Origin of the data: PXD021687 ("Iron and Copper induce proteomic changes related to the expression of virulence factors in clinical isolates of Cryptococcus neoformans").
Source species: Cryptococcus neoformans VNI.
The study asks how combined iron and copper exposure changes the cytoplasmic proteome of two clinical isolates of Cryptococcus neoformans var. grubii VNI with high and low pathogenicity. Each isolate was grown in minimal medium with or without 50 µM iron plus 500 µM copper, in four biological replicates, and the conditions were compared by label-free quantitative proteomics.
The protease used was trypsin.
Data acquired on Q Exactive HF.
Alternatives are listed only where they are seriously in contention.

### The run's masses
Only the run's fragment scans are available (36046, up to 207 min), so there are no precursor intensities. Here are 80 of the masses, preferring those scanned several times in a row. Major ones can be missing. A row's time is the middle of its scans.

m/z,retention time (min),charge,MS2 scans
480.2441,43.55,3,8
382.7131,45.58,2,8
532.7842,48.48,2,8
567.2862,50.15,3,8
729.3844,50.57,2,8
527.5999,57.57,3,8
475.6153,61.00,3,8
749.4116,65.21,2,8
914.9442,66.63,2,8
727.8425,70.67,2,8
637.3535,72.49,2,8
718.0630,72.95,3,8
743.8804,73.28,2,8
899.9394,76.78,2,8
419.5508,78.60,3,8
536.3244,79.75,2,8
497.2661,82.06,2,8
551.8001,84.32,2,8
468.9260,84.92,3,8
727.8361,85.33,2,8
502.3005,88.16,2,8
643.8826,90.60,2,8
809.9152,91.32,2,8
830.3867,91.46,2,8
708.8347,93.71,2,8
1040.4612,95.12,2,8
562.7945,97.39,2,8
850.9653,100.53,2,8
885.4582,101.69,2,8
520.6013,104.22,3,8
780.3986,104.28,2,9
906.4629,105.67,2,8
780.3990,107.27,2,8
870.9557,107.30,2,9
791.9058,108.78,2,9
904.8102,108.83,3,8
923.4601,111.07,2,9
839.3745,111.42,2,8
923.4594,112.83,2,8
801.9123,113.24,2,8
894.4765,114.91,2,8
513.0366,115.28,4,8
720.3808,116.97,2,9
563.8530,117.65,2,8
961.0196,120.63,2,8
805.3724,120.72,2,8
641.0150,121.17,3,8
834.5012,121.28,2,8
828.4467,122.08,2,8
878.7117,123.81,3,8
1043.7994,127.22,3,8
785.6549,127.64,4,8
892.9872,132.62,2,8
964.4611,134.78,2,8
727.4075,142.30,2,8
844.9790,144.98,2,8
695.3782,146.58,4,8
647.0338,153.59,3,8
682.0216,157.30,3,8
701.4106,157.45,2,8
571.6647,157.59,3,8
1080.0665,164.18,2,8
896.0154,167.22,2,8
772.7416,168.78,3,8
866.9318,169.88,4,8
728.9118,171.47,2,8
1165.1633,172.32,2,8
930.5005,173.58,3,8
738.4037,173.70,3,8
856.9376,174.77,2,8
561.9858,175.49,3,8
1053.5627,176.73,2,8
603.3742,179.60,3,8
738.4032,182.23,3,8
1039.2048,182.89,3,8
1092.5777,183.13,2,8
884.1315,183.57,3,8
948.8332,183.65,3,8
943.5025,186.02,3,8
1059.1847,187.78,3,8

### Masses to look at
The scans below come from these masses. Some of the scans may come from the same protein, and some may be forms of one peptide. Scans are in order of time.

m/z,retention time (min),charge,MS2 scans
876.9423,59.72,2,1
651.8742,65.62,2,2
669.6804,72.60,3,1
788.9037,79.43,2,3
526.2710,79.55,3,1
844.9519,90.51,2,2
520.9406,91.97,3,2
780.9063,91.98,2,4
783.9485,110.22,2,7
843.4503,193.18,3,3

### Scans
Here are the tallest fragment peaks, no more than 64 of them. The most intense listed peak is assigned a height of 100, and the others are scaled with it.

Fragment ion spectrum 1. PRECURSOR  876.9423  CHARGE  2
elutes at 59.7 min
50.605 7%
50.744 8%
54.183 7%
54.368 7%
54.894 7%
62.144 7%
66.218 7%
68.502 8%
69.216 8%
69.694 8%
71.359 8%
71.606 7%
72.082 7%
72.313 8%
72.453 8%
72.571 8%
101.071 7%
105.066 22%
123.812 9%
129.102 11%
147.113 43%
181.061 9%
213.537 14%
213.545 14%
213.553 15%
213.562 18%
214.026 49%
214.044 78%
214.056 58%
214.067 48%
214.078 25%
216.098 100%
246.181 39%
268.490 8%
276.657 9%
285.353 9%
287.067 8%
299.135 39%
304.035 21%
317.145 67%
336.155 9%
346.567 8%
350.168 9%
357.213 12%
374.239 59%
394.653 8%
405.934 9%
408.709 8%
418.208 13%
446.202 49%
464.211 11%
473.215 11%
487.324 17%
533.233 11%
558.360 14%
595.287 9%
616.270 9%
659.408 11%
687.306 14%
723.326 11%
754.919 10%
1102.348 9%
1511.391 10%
Candidates, best first:
1) SQTFSTAADGQTAIQVK [99%]
Labelled peaks:
Imm-V 72.08
Imm-Q 101.07
y1-H2O 129.10
y1 147.11
b2 216.10
y2 246.18
b3-H2O 299.14
b3 317.15
TFS internal 336.16
y3-NH3 357.21
y3 374.24
b4-H2O 446.20
b4 464.21
y4 487.32
b5-H2O 533.23
y5 558.36
y6 659.41
b7 723.33

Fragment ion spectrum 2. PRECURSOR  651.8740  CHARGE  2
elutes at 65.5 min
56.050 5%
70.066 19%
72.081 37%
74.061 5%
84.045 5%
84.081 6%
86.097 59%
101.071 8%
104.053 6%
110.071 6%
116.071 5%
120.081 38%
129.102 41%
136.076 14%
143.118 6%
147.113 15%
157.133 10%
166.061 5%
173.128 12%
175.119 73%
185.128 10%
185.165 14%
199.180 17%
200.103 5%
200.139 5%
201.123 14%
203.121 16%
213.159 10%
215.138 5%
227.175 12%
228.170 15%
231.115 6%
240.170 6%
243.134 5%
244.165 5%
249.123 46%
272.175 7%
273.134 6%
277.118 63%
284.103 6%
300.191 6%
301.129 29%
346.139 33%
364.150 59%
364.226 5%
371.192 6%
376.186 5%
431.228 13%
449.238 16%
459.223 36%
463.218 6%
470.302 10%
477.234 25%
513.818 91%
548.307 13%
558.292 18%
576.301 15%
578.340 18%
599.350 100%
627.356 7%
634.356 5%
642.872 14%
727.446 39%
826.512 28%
Candidates, best first:
1) FESIVKPLVDR [99%]
Labelled peaks:
Imm-P 70.07
Imm-V 72.08
Imm-E-H2O 84.05
Imm-K-NH3 84.08
Imm-L/I 86.10
Imm-F 120.08
SI-CO internal 173.13
y1 175.12
IV-CO internal 185.17
SI internal 201.12
IV internal 213.16
VK internal 228.17
a2 249.12
b2 277.12
SIV internal 300.19
b3-H2O 346.14
b3 364.15
y6++ 364.23
a4 449.24
b4-H2O 459.22
y8++ 470.30
b4 477.23
y9++ 513.82
a5 548.31
b5-H2O 558.29
b5 576.30
y10++ 578.34
y5 599.35
prec-H2O++ 642.87
y6 727.45
y7 826.51

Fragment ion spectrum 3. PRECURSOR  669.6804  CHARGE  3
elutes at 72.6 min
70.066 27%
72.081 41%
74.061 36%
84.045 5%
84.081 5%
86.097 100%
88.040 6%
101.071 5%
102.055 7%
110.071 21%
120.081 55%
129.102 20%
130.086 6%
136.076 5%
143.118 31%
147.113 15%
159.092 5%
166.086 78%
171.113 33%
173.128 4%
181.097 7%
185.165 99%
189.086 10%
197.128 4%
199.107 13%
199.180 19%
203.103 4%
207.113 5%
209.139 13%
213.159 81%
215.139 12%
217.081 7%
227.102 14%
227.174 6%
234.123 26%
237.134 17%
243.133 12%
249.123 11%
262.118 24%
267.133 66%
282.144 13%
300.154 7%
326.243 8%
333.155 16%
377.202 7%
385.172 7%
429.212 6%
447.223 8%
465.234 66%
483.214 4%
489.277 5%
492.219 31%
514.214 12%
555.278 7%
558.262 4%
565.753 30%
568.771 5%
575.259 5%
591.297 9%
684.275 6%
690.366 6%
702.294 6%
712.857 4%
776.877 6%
Candidates, best first:
1) LVIEEANKGESFVVDTEK [90%]
Labelled peaks:
Imm-V 72.08
y1++ 74.06
Imm-E-H2O 84.05
Imm-K-NH3 84.08
Imm-L/I 86.10
Imm-D 88.04
Imm-E 102.06
Imm-F 120.08
y1-H2O 129.10
y1-NH3 130.09
y1 147.11
a2 185.17
b2 213.16
b3 326.24
y3 377.20
NKGE internal 429.21
y5 591.30
y6 690.37
y14++ 776.88

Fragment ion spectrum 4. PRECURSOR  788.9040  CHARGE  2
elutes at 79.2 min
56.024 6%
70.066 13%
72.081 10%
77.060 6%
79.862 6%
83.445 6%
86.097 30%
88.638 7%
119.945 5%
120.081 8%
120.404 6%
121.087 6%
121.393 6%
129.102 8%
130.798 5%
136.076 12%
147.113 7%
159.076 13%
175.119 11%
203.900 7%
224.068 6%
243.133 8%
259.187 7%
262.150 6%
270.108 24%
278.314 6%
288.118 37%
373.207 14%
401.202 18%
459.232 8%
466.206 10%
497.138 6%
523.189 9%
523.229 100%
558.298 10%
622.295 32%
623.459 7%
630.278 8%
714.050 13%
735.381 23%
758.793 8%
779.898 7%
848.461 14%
Candidates, best first:
1) ASEINDVILVGGM(+15.99)SR [99%]
Labelled peaks:
Imm-V 72.08
Imm-L/I 86.10
b2 159.08
y1 175.12
EI internal 243.13
y2 262.15
b3-H2O 270.11
b3 288.12
a4 373.21
b4 401.20
y5-CH4SO 459.23
y4 466.21
y5 523.23
y6-CH4SO 558.30
y6 622.30
y7 735.38
prec-H2O++ 779.90
y8 848.46

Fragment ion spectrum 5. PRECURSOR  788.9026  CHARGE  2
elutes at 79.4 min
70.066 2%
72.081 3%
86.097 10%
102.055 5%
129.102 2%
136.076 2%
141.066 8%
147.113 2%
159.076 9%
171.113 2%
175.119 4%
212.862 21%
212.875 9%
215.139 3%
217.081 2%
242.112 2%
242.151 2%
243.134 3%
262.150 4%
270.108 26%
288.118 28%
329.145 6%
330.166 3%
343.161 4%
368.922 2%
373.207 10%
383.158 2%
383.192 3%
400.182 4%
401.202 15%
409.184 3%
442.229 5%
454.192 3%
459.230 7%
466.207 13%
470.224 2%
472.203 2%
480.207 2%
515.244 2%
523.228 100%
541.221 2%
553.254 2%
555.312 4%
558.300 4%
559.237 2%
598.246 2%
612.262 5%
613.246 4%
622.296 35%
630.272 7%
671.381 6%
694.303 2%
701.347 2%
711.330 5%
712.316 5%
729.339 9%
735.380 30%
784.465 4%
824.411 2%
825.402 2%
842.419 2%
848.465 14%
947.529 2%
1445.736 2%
Same precursor as scan 4 and at about the same time. Recurring here: that scan's b4, y1, y2, y4, y5, y6, y7 and y8.
Candidates, best first:
1) ASEINDVILVGGM(+15.99)SR [99%]
Labelled peaks:
Imm-V 72.08
Imm-L/I 86.10
Imm-E 102.06
b2-H2O 141.07
b2 159.08
y1 175.12
EI-CO internal 215.14
SE internal 217.08
EI internal 243.13
y2 262.15
b3-H2O 270.11
b3 288.12
NDV internal 329.15
SEI internal 330.17
IND internal 343.16
a4 373.21
b4-H2O 383.19
b4 401.20
y3 409.18
INDV internal 442.23
y5-CH4SO 459.23
y4 466.21
EIND internal 472.20
b5 515.24
y5 523.23
y6-CH4SO 558.30
b6-H2O 612.26
b6-NH3 613.25
y6 622.30
b6 630.27
y7-CH4SO 671.38
a7 701.35
b7-H2O 711.33
b7-NH3 712.32
b7 729.34
y7 735.38
y8-CH4SO 784.47
b8-H2O 824.41
b8-NH3 825.40
b8 842.42
y8 848.47
y9 947.53

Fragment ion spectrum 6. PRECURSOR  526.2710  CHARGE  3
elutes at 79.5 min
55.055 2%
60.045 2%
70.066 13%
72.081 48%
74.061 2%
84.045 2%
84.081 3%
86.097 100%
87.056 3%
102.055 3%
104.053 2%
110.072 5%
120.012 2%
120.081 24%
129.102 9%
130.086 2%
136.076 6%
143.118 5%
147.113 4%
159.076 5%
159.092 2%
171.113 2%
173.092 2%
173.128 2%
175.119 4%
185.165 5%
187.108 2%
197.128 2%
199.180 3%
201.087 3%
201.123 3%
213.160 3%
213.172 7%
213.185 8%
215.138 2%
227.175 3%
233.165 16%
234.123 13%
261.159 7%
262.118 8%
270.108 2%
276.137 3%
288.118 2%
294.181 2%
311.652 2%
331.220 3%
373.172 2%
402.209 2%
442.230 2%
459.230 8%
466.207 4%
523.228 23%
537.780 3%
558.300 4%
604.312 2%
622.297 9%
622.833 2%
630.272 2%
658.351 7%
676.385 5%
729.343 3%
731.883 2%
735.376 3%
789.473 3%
Same neutral mass as scan 5, at another charge and at about the same time. The peaks in common include that scan's b3, b6, b7, y1, y4, y5, y6 and y7.
Candidates, best first:
1) ASEINDVILVGGM(+15.99)SR [99%]
Labelled peaks:
Imm-S 60.05
Imm-V 72.08
Imm-E-H2O 84.05
Imm-L/I 86.10
Imm-N 87.06
Imm-E 102.06
Imm-M 104.05
b2 159.08
y1 175.12
VI-CO internal 185.17
IL-CO internal 199.18
VI internal 213.16
IL internal 227.18
y5++ 262.12
b3-H2O 270.11
b3 288.12
y6++ 311.65
y4-CH4SO 402.21
INDV internal 442.23
y5-CH4SO 459.23
y4 466.21
y5 523.23
y6-CH4SO 558.30
y6 622.30
b6 630.27
b7 729.34
y7 735.38

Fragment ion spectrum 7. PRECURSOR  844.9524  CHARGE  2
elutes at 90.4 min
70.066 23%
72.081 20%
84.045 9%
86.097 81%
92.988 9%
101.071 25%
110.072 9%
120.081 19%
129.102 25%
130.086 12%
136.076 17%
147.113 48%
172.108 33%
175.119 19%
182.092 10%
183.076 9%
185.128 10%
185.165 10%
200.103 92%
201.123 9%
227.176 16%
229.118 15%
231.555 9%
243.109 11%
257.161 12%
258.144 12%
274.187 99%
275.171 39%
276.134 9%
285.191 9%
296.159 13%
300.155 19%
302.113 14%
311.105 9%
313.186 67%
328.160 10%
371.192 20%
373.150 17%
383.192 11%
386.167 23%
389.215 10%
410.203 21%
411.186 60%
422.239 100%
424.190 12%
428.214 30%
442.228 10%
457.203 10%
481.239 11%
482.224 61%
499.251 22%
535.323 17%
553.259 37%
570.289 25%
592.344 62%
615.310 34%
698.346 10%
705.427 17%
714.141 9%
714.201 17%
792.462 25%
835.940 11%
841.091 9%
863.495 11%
Candidates, best first:
1) QALDAAQQASLGLFQK [99%]
Labelled peaks:
Imm-Q-NH3 84.05
Imm-L/I 86.10
a1 101.07
Imm-F 120.08
y1-H2O 129.10
y1-NH3 130.09
y1 147.11
a2 172.11
b2-H2O 182.09
b2-NH3 183.08
AL internal 185.13
b2 200.10
SL internal 201.12
LD internal 229.12
y2-H2O 257.16
y2-NH3 258.14
y2 275.17
FQ internal 276.13
a3 285.19
b3-NH3 296.16
ALD internal 300.16
b3 313.19
AQQ internal 328.16
ALDA internal 371.19
DAAQ internal 386.17
LFQ internal 389.22
b4-H2O 410.20
b4-NH3 411.19
y3 422.24
b4 428.21
b5-H2O 481.24
b5-NH3 482.22
b5 499.25
y4 535.32
b6-NH3 553.26
b6 570.29
y5 592.34
b7 698.35
y6 705.43
y7 792.46
prec-H2O++ 835.94
y8 863.50

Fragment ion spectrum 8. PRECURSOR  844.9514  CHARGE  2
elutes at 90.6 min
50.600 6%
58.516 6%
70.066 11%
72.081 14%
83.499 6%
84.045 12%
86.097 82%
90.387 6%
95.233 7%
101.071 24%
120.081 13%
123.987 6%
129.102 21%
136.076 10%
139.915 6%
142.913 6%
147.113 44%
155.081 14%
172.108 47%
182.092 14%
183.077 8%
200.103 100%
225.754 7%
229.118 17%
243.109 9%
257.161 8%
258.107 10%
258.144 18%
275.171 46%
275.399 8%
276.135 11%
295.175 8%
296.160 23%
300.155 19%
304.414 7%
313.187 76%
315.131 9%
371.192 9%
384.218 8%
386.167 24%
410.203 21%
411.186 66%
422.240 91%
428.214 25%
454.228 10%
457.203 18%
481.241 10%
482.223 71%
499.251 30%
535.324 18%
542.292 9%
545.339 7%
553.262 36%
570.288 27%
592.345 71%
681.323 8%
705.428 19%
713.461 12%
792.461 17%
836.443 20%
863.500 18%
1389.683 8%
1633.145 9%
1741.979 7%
Same precursor as scan 7 and at about the same time. The peaks in common include scan 7's y1, y2, y3, y4, y5, y6, y7 and y8.
Candidates, best first:
1) QALDAAQQASLGLFQK [99%]
Labelled peaks:
Imm-Q-NH3 84.05
Imm-L/I 86.10
a1 101.07
Imm-F 120.08
y1-H2O 129.10
y1 147.11
a2 172.11
b2-H2O 182.09
b2-NH3 183.08
b2 200.10
LD internal 229.12
y2-H2O 257.16
DAA internal 258.11
y2-NH3 258.14
y2 275.17
FQ internal 276.14
b3-H2O 295.18
b3-NH3 296.16
ALD internal 300.16
b3 313.19
ALDA internal 371.19
DAAQ internal 386.17
b4-H2O 410.20
b4-NH3 411.19
y3 422.24
b4 428.21
b5-H2O 481.24
b5-NH3 482.22
b5 499.25
y4 535.32
a6 542.29
b6-NH3 553.26
b6 570.29
y5 592.35
b7-NH3 681.32
y6 705.43
y7 792.46
prec-NH3++ 836.44
y8 863.50

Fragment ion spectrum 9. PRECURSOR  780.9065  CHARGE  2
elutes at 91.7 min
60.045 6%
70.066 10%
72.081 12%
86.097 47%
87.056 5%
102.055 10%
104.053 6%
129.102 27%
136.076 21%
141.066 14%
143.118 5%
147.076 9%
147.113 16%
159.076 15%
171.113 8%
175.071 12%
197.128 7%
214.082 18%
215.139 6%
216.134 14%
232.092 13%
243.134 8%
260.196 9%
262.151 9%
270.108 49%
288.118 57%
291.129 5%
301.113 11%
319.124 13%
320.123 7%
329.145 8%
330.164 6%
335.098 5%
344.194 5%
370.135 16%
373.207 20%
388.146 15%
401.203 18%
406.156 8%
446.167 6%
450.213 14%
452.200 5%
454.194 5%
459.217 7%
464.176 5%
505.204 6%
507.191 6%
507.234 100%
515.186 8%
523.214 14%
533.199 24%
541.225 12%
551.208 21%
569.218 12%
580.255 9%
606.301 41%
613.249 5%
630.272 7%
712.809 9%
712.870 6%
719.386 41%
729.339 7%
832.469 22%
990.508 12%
Against scan 5, the neutral mass is about 15.99 Da lighter. Shared peaks include that scan's b2, b3, b4, b6, b7 and y2. Shifted by that mass: that scan's y4 to 450.21, y5 to 507.23, y6 to 606.30, y7 to 719.39, y8 to 832.47.
Candidates, best first:
1) ASEINDVILVGGMSR [99%]
Labelled peaks:
Imm-S 60.05
Imm-V 72.08
Imm-L/I 86.10
Imm-N 87.06
Imm-E 102.06
Imm-M 104.05
b2-H2O 141.07
b2 159.08
EI-CO internal 215.14
EI internal 243.13
y2 262.15
b3-H2O 270.11
b3 288.12
NDV internal 329.15
SEI internal 330.16
a4 373.21
b4 401.20
y4 450.21
y5 507.23
y6 606.30
b6-NH3 613.25
b6 630.27
y7 719.39
b7 729.34
y8 832.47

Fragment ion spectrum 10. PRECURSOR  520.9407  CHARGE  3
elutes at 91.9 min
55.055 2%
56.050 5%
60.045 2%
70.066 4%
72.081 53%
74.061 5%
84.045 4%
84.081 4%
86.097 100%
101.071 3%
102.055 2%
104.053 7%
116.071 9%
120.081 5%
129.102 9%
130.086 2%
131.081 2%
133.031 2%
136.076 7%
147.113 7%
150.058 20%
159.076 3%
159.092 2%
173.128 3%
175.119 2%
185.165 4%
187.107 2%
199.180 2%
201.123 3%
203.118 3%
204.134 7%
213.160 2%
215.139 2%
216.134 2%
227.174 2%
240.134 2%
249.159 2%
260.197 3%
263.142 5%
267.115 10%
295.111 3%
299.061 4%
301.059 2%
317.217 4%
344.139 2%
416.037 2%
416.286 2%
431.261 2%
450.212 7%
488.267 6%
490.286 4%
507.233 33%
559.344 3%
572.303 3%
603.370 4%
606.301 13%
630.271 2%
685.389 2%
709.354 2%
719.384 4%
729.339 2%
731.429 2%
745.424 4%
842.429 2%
The same neutral mass as scan 9, at another charge and at about the same time. The peaks in common include that scan's b2, b6, b7, y4, y5, y6 and y7.
Candidates, best first:
1) ASEINDVILVGGMSR [99%]
Labelled peaks:
Imm-S 60.05
Imm-V 72.08
Imm-E-H2O 84.05
Imm-L/I 86.10
Imm-E 102.06
Imm-M 104.05
a2 131.08
b2 159.08
y1 175.12
VI-CO internal 185.17
IL-CO internal 199.18
VI internal 213.16
IL internal 227.17
y4 450.21
y5 507.23
y6 606.30
b6 630.27
y7 719.38
b7 729.34
b8 842.43

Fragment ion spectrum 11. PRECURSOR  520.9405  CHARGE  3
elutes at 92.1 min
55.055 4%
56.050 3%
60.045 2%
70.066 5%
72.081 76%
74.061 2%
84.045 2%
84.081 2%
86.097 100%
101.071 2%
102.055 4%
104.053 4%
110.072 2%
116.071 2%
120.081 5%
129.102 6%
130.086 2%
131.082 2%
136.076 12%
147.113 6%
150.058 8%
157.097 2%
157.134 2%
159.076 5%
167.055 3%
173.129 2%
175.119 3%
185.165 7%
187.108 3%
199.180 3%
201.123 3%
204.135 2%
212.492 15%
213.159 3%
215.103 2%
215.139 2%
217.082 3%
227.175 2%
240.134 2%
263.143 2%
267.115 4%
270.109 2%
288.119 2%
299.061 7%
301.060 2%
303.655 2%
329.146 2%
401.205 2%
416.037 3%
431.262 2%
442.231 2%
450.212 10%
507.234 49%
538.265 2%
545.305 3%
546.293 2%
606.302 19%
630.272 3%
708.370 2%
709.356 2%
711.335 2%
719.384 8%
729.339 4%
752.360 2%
The same precursor as scan 10 and at about the same time. Recurring here: that scan's b2, b6, b7, y1, y4, y5, y6 and y7.
Candidates, best first:
1) ASEINDVILVGGMSR [99%]
Labelled peaks:
Imm-S 60.05
Imm-V 72.08
Imm-E-H2O 84.05
Imm-L/I 86.10
Imm-E 102.06
Imm-M 104.05
VG-CO internal 129.10
a2 131.08
VG internal 157.10
b2 159.08
y1 175.12
VI-CO internal 185.17
DV-CO internal 187.11
IL-CO internal 199.18
VI internal 213.16
DV internal 215.10
SE internal 217.08
IL internal 227.18
b3-H2O 270.11
b3 288.12
y6++ 303.66
NDV internal 329.15
b4 401.21
INDV internal 442.23
y4 450.21
y5 507.23
y6 606.30
b6 630.27
b7-H2O 711.34
y7 719.38
b7 729.34

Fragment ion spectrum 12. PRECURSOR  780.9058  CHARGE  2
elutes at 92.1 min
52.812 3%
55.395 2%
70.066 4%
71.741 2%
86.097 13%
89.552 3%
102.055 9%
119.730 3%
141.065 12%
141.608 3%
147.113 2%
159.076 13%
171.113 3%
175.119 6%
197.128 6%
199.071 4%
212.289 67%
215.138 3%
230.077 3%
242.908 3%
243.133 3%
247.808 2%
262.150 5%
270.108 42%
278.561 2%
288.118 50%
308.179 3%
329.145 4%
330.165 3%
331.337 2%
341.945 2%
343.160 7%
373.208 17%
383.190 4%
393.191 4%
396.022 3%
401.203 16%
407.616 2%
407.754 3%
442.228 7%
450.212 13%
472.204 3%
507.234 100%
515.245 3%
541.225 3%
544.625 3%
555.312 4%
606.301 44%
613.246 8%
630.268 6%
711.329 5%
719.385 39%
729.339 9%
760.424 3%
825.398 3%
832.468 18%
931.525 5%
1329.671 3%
Same precursor as scan 9 and at about the same time. Recurring here: scan 9's b6, b7, y2, y4, y5, y6, y7 and y8.
Candidates, best first:
1) ASEINDVILVGGMSR [99%]
Labelled peaks:
Imm-L/I 86.10
Imm-E 102.06
b2-H2O 141.07
b2 159.08
y1 175.12
EI-CO internal 215.14
ND internal 230.08
EI internal 243.13
y2 262.15
b3-H2O 270.11
b3 288.12
NDV internal 329.15
SEI internal 330.17
IND internal 343.16
a4 373.21
b4-H2O 383.19
y3 393.19
b4 401.20
INDV internal 442.23
y4 450.21
EIND internal 472.20
y5 507.23
b5 515.25
y6 606.30
b6-NH3 613.25
b6 630.27
b7-H2O 711.33
y7 719.39
b7 729.34
b8-NH3 825.40
y8 832.47

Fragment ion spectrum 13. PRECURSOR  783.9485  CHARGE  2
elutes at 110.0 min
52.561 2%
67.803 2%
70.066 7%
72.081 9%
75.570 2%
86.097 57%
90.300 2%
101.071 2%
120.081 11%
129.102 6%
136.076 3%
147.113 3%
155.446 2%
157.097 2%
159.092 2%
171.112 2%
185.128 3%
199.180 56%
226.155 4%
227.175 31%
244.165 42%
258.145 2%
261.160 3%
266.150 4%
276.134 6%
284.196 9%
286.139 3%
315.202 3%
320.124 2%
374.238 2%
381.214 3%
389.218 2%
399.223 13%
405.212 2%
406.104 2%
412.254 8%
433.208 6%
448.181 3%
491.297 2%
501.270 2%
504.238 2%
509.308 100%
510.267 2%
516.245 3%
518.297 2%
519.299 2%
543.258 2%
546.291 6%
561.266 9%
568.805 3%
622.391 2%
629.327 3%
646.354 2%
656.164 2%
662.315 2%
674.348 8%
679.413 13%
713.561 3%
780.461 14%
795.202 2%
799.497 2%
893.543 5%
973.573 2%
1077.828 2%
Candidates, best first:
1) LLGDFQLTGLPPAPK [99%]
Labelled peaks:
Imm-P 70.07
Imm-L/I 86.10
Imm-Q 101.07
Imm-F 120.08
y1-H2O 129.10
y1 147.11
LG internal 171.11
a2 199.18
y2-H2O 226.16
b2 227.18
y2 244.17
PPA internal 266.15
FQ internal 276.13
b3 284.20
LGD internal 286.14
y3 315.20
GDF internal 320.12
b4-H2O 381.21
FQL internal 389.22
b4 399.22
y4 412.25
LGDF internal 433.21
GDFQ internal 448.18
y5 509.31
a5 518.30
b5 546.29
y6 622.39
a6 646.35
b6 674.35
y7 679.41
y8 780.46
y9 893.54

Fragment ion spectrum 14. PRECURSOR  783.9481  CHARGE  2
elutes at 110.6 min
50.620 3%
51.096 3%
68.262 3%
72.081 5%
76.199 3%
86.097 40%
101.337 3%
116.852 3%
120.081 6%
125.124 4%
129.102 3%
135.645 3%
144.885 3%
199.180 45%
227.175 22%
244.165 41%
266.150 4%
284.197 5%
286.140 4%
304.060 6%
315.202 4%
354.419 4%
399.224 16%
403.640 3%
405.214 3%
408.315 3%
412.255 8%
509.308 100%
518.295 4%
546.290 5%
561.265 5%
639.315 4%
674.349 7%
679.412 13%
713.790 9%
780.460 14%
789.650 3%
The same precursor as scan 13. Shared peaks include scan 13's b5, b6, y2, y3, y4, y5, y7 and y8.
Candidates, best first:
1) LLGDFQLTGLPPAPK [99%]
Labelled peaks:
Imm-L/I 86.10
Imm-F 120.08
y1-H2O 129.10
a2 199.18
b2 227.18
y2 244.17
PPA internal 266.15
b3 284.20
LGD internal 286.14
y3 315.20
b4 399.22
y4 412.26
y5 509.31
a5 518.30
b5 546.29
b6 674.35
y7 679.41
y8 780.46

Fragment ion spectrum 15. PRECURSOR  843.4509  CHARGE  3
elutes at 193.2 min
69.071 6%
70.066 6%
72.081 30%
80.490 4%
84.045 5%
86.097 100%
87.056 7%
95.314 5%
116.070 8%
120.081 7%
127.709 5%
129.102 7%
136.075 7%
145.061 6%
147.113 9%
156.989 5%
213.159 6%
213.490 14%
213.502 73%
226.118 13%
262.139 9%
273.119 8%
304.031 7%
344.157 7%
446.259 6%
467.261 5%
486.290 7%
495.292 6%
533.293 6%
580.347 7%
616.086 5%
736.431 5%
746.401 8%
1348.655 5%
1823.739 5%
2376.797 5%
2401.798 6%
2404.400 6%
Candidates, best first:
1) GVPQIQITFDIDADGIVNVSAIDK [90%]
Labelled peaks:
Imm-P 70.07
Imm-V 72.08
Imm-Q-NH3 84.05
Imm-L/I 86.10
Imm-N 87.06
Imm-F 120.08
a2 129.10
y1 147.11
IV internal 213.16
PQ internal 226.12
y2 262.14
y4 446.26
PQIQ internal 467.26
b5 495.29
y5 533.29
PQIQI internal 580.35
b7 736.43
y7 746.40

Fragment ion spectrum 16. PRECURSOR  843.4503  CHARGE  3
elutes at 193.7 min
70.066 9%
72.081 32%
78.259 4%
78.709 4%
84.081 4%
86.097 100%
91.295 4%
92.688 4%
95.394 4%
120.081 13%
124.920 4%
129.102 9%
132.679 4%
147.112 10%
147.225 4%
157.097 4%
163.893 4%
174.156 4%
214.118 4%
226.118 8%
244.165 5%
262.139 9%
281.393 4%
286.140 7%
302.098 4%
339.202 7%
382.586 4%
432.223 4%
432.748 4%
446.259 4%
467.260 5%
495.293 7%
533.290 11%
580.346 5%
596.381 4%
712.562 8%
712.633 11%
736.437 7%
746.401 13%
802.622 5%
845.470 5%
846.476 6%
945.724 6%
The same precursor as scan 15. The peaks in common include scan 15's b5, b7, y1, y2, y4, y5 and y7.
Candidates, best first:
1) GVPQIQITFDIDADGIVNVSAIDK [90%]
Labelled peaks:
Imm-P 70.07
Imm-V 72.08
Imm-K-NH3 84.08
Imm-L/I 86.10
Imm-F 120.08
a2 129.10
y1 147.11
b2 157.10
VN internal 214.12
PQ internal 226.12
y2 262.14
DGI internal 286.14
DAD internal 302.10
PQI internal 339.20
y4 446.26
PQIQ internal 467.26
b5 495.29
y5 533.29
PQIQI internal 580.35
b7 736.44
y7 746.40
y8 845.47

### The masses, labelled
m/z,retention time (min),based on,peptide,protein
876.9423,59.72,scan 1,SQTFSTAADGQTAIQVK,"Iron-sulfur cluster biogenesis chaperone, mitochondrial (J9VPF5)"
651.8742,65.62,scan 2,FESIVKPLVDR,"Iron-sulfur cluster biogenesis chaperone, mitochondrial (J9VPF5)"
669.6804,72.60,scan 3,LVIEEANKGESFVVDTEK,"Iron-sulfur cluster biogenesis chaperone, mitochondrial (J9VPF5)"
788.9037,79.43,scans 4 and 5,ASEINDVILVGGM(+15.99)SR,"Iron-sulfur cluster biogenesis chaperone, mitochondrial (J9VPF5)"
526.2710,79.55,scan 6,ASEINDVILVGGM(+15.99)SR,"Iron-sulfur cluster biogenesis chaperone, mitochondrial (J9VPF5)"
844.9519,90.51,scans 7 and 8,QALDAAQQASLGLFQK,"Iron-sulfur cluster biogenesis chaperone, mitochondrial (J9VPF5)"
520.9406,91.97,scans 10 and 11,ASEINDVILVGGMSR,"Iron-sulfur cluster biogenesis chaperone, mitochondrial (J9VPF5)"
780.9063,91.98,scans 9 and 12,ASEINDVILVGGMSR,"Iron-sulfur cluster biogenesis chaperone, mitochondrial (J9VPF5)"
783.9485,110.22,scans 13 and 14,LLGDFQLTGLPPAPK,"Iron-sulfur cluster biogenesis chaperone, mitochondrial (J9VPF5)"
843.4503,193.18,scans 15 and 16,GVPQIQITFDIDADGIVNVSAIDK,"Iron-sulfur cluster biogenesis chaperone, mitochondrial (J9VPF5)"

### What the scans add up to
- Scans 1, 2, 3, 4, 5, 6, 7, 8, 9, 10, 11, 12, 13, 14, 15 and 16: 7 peptides of Iron-sulfur cluster biogenesis chaperone, mitochondrial (CNAG_05199, J9VPF5). These scans cover residues 338-348, 364-378, 456-472, 486-524, 564-581 and 626-641 of its 670 residues.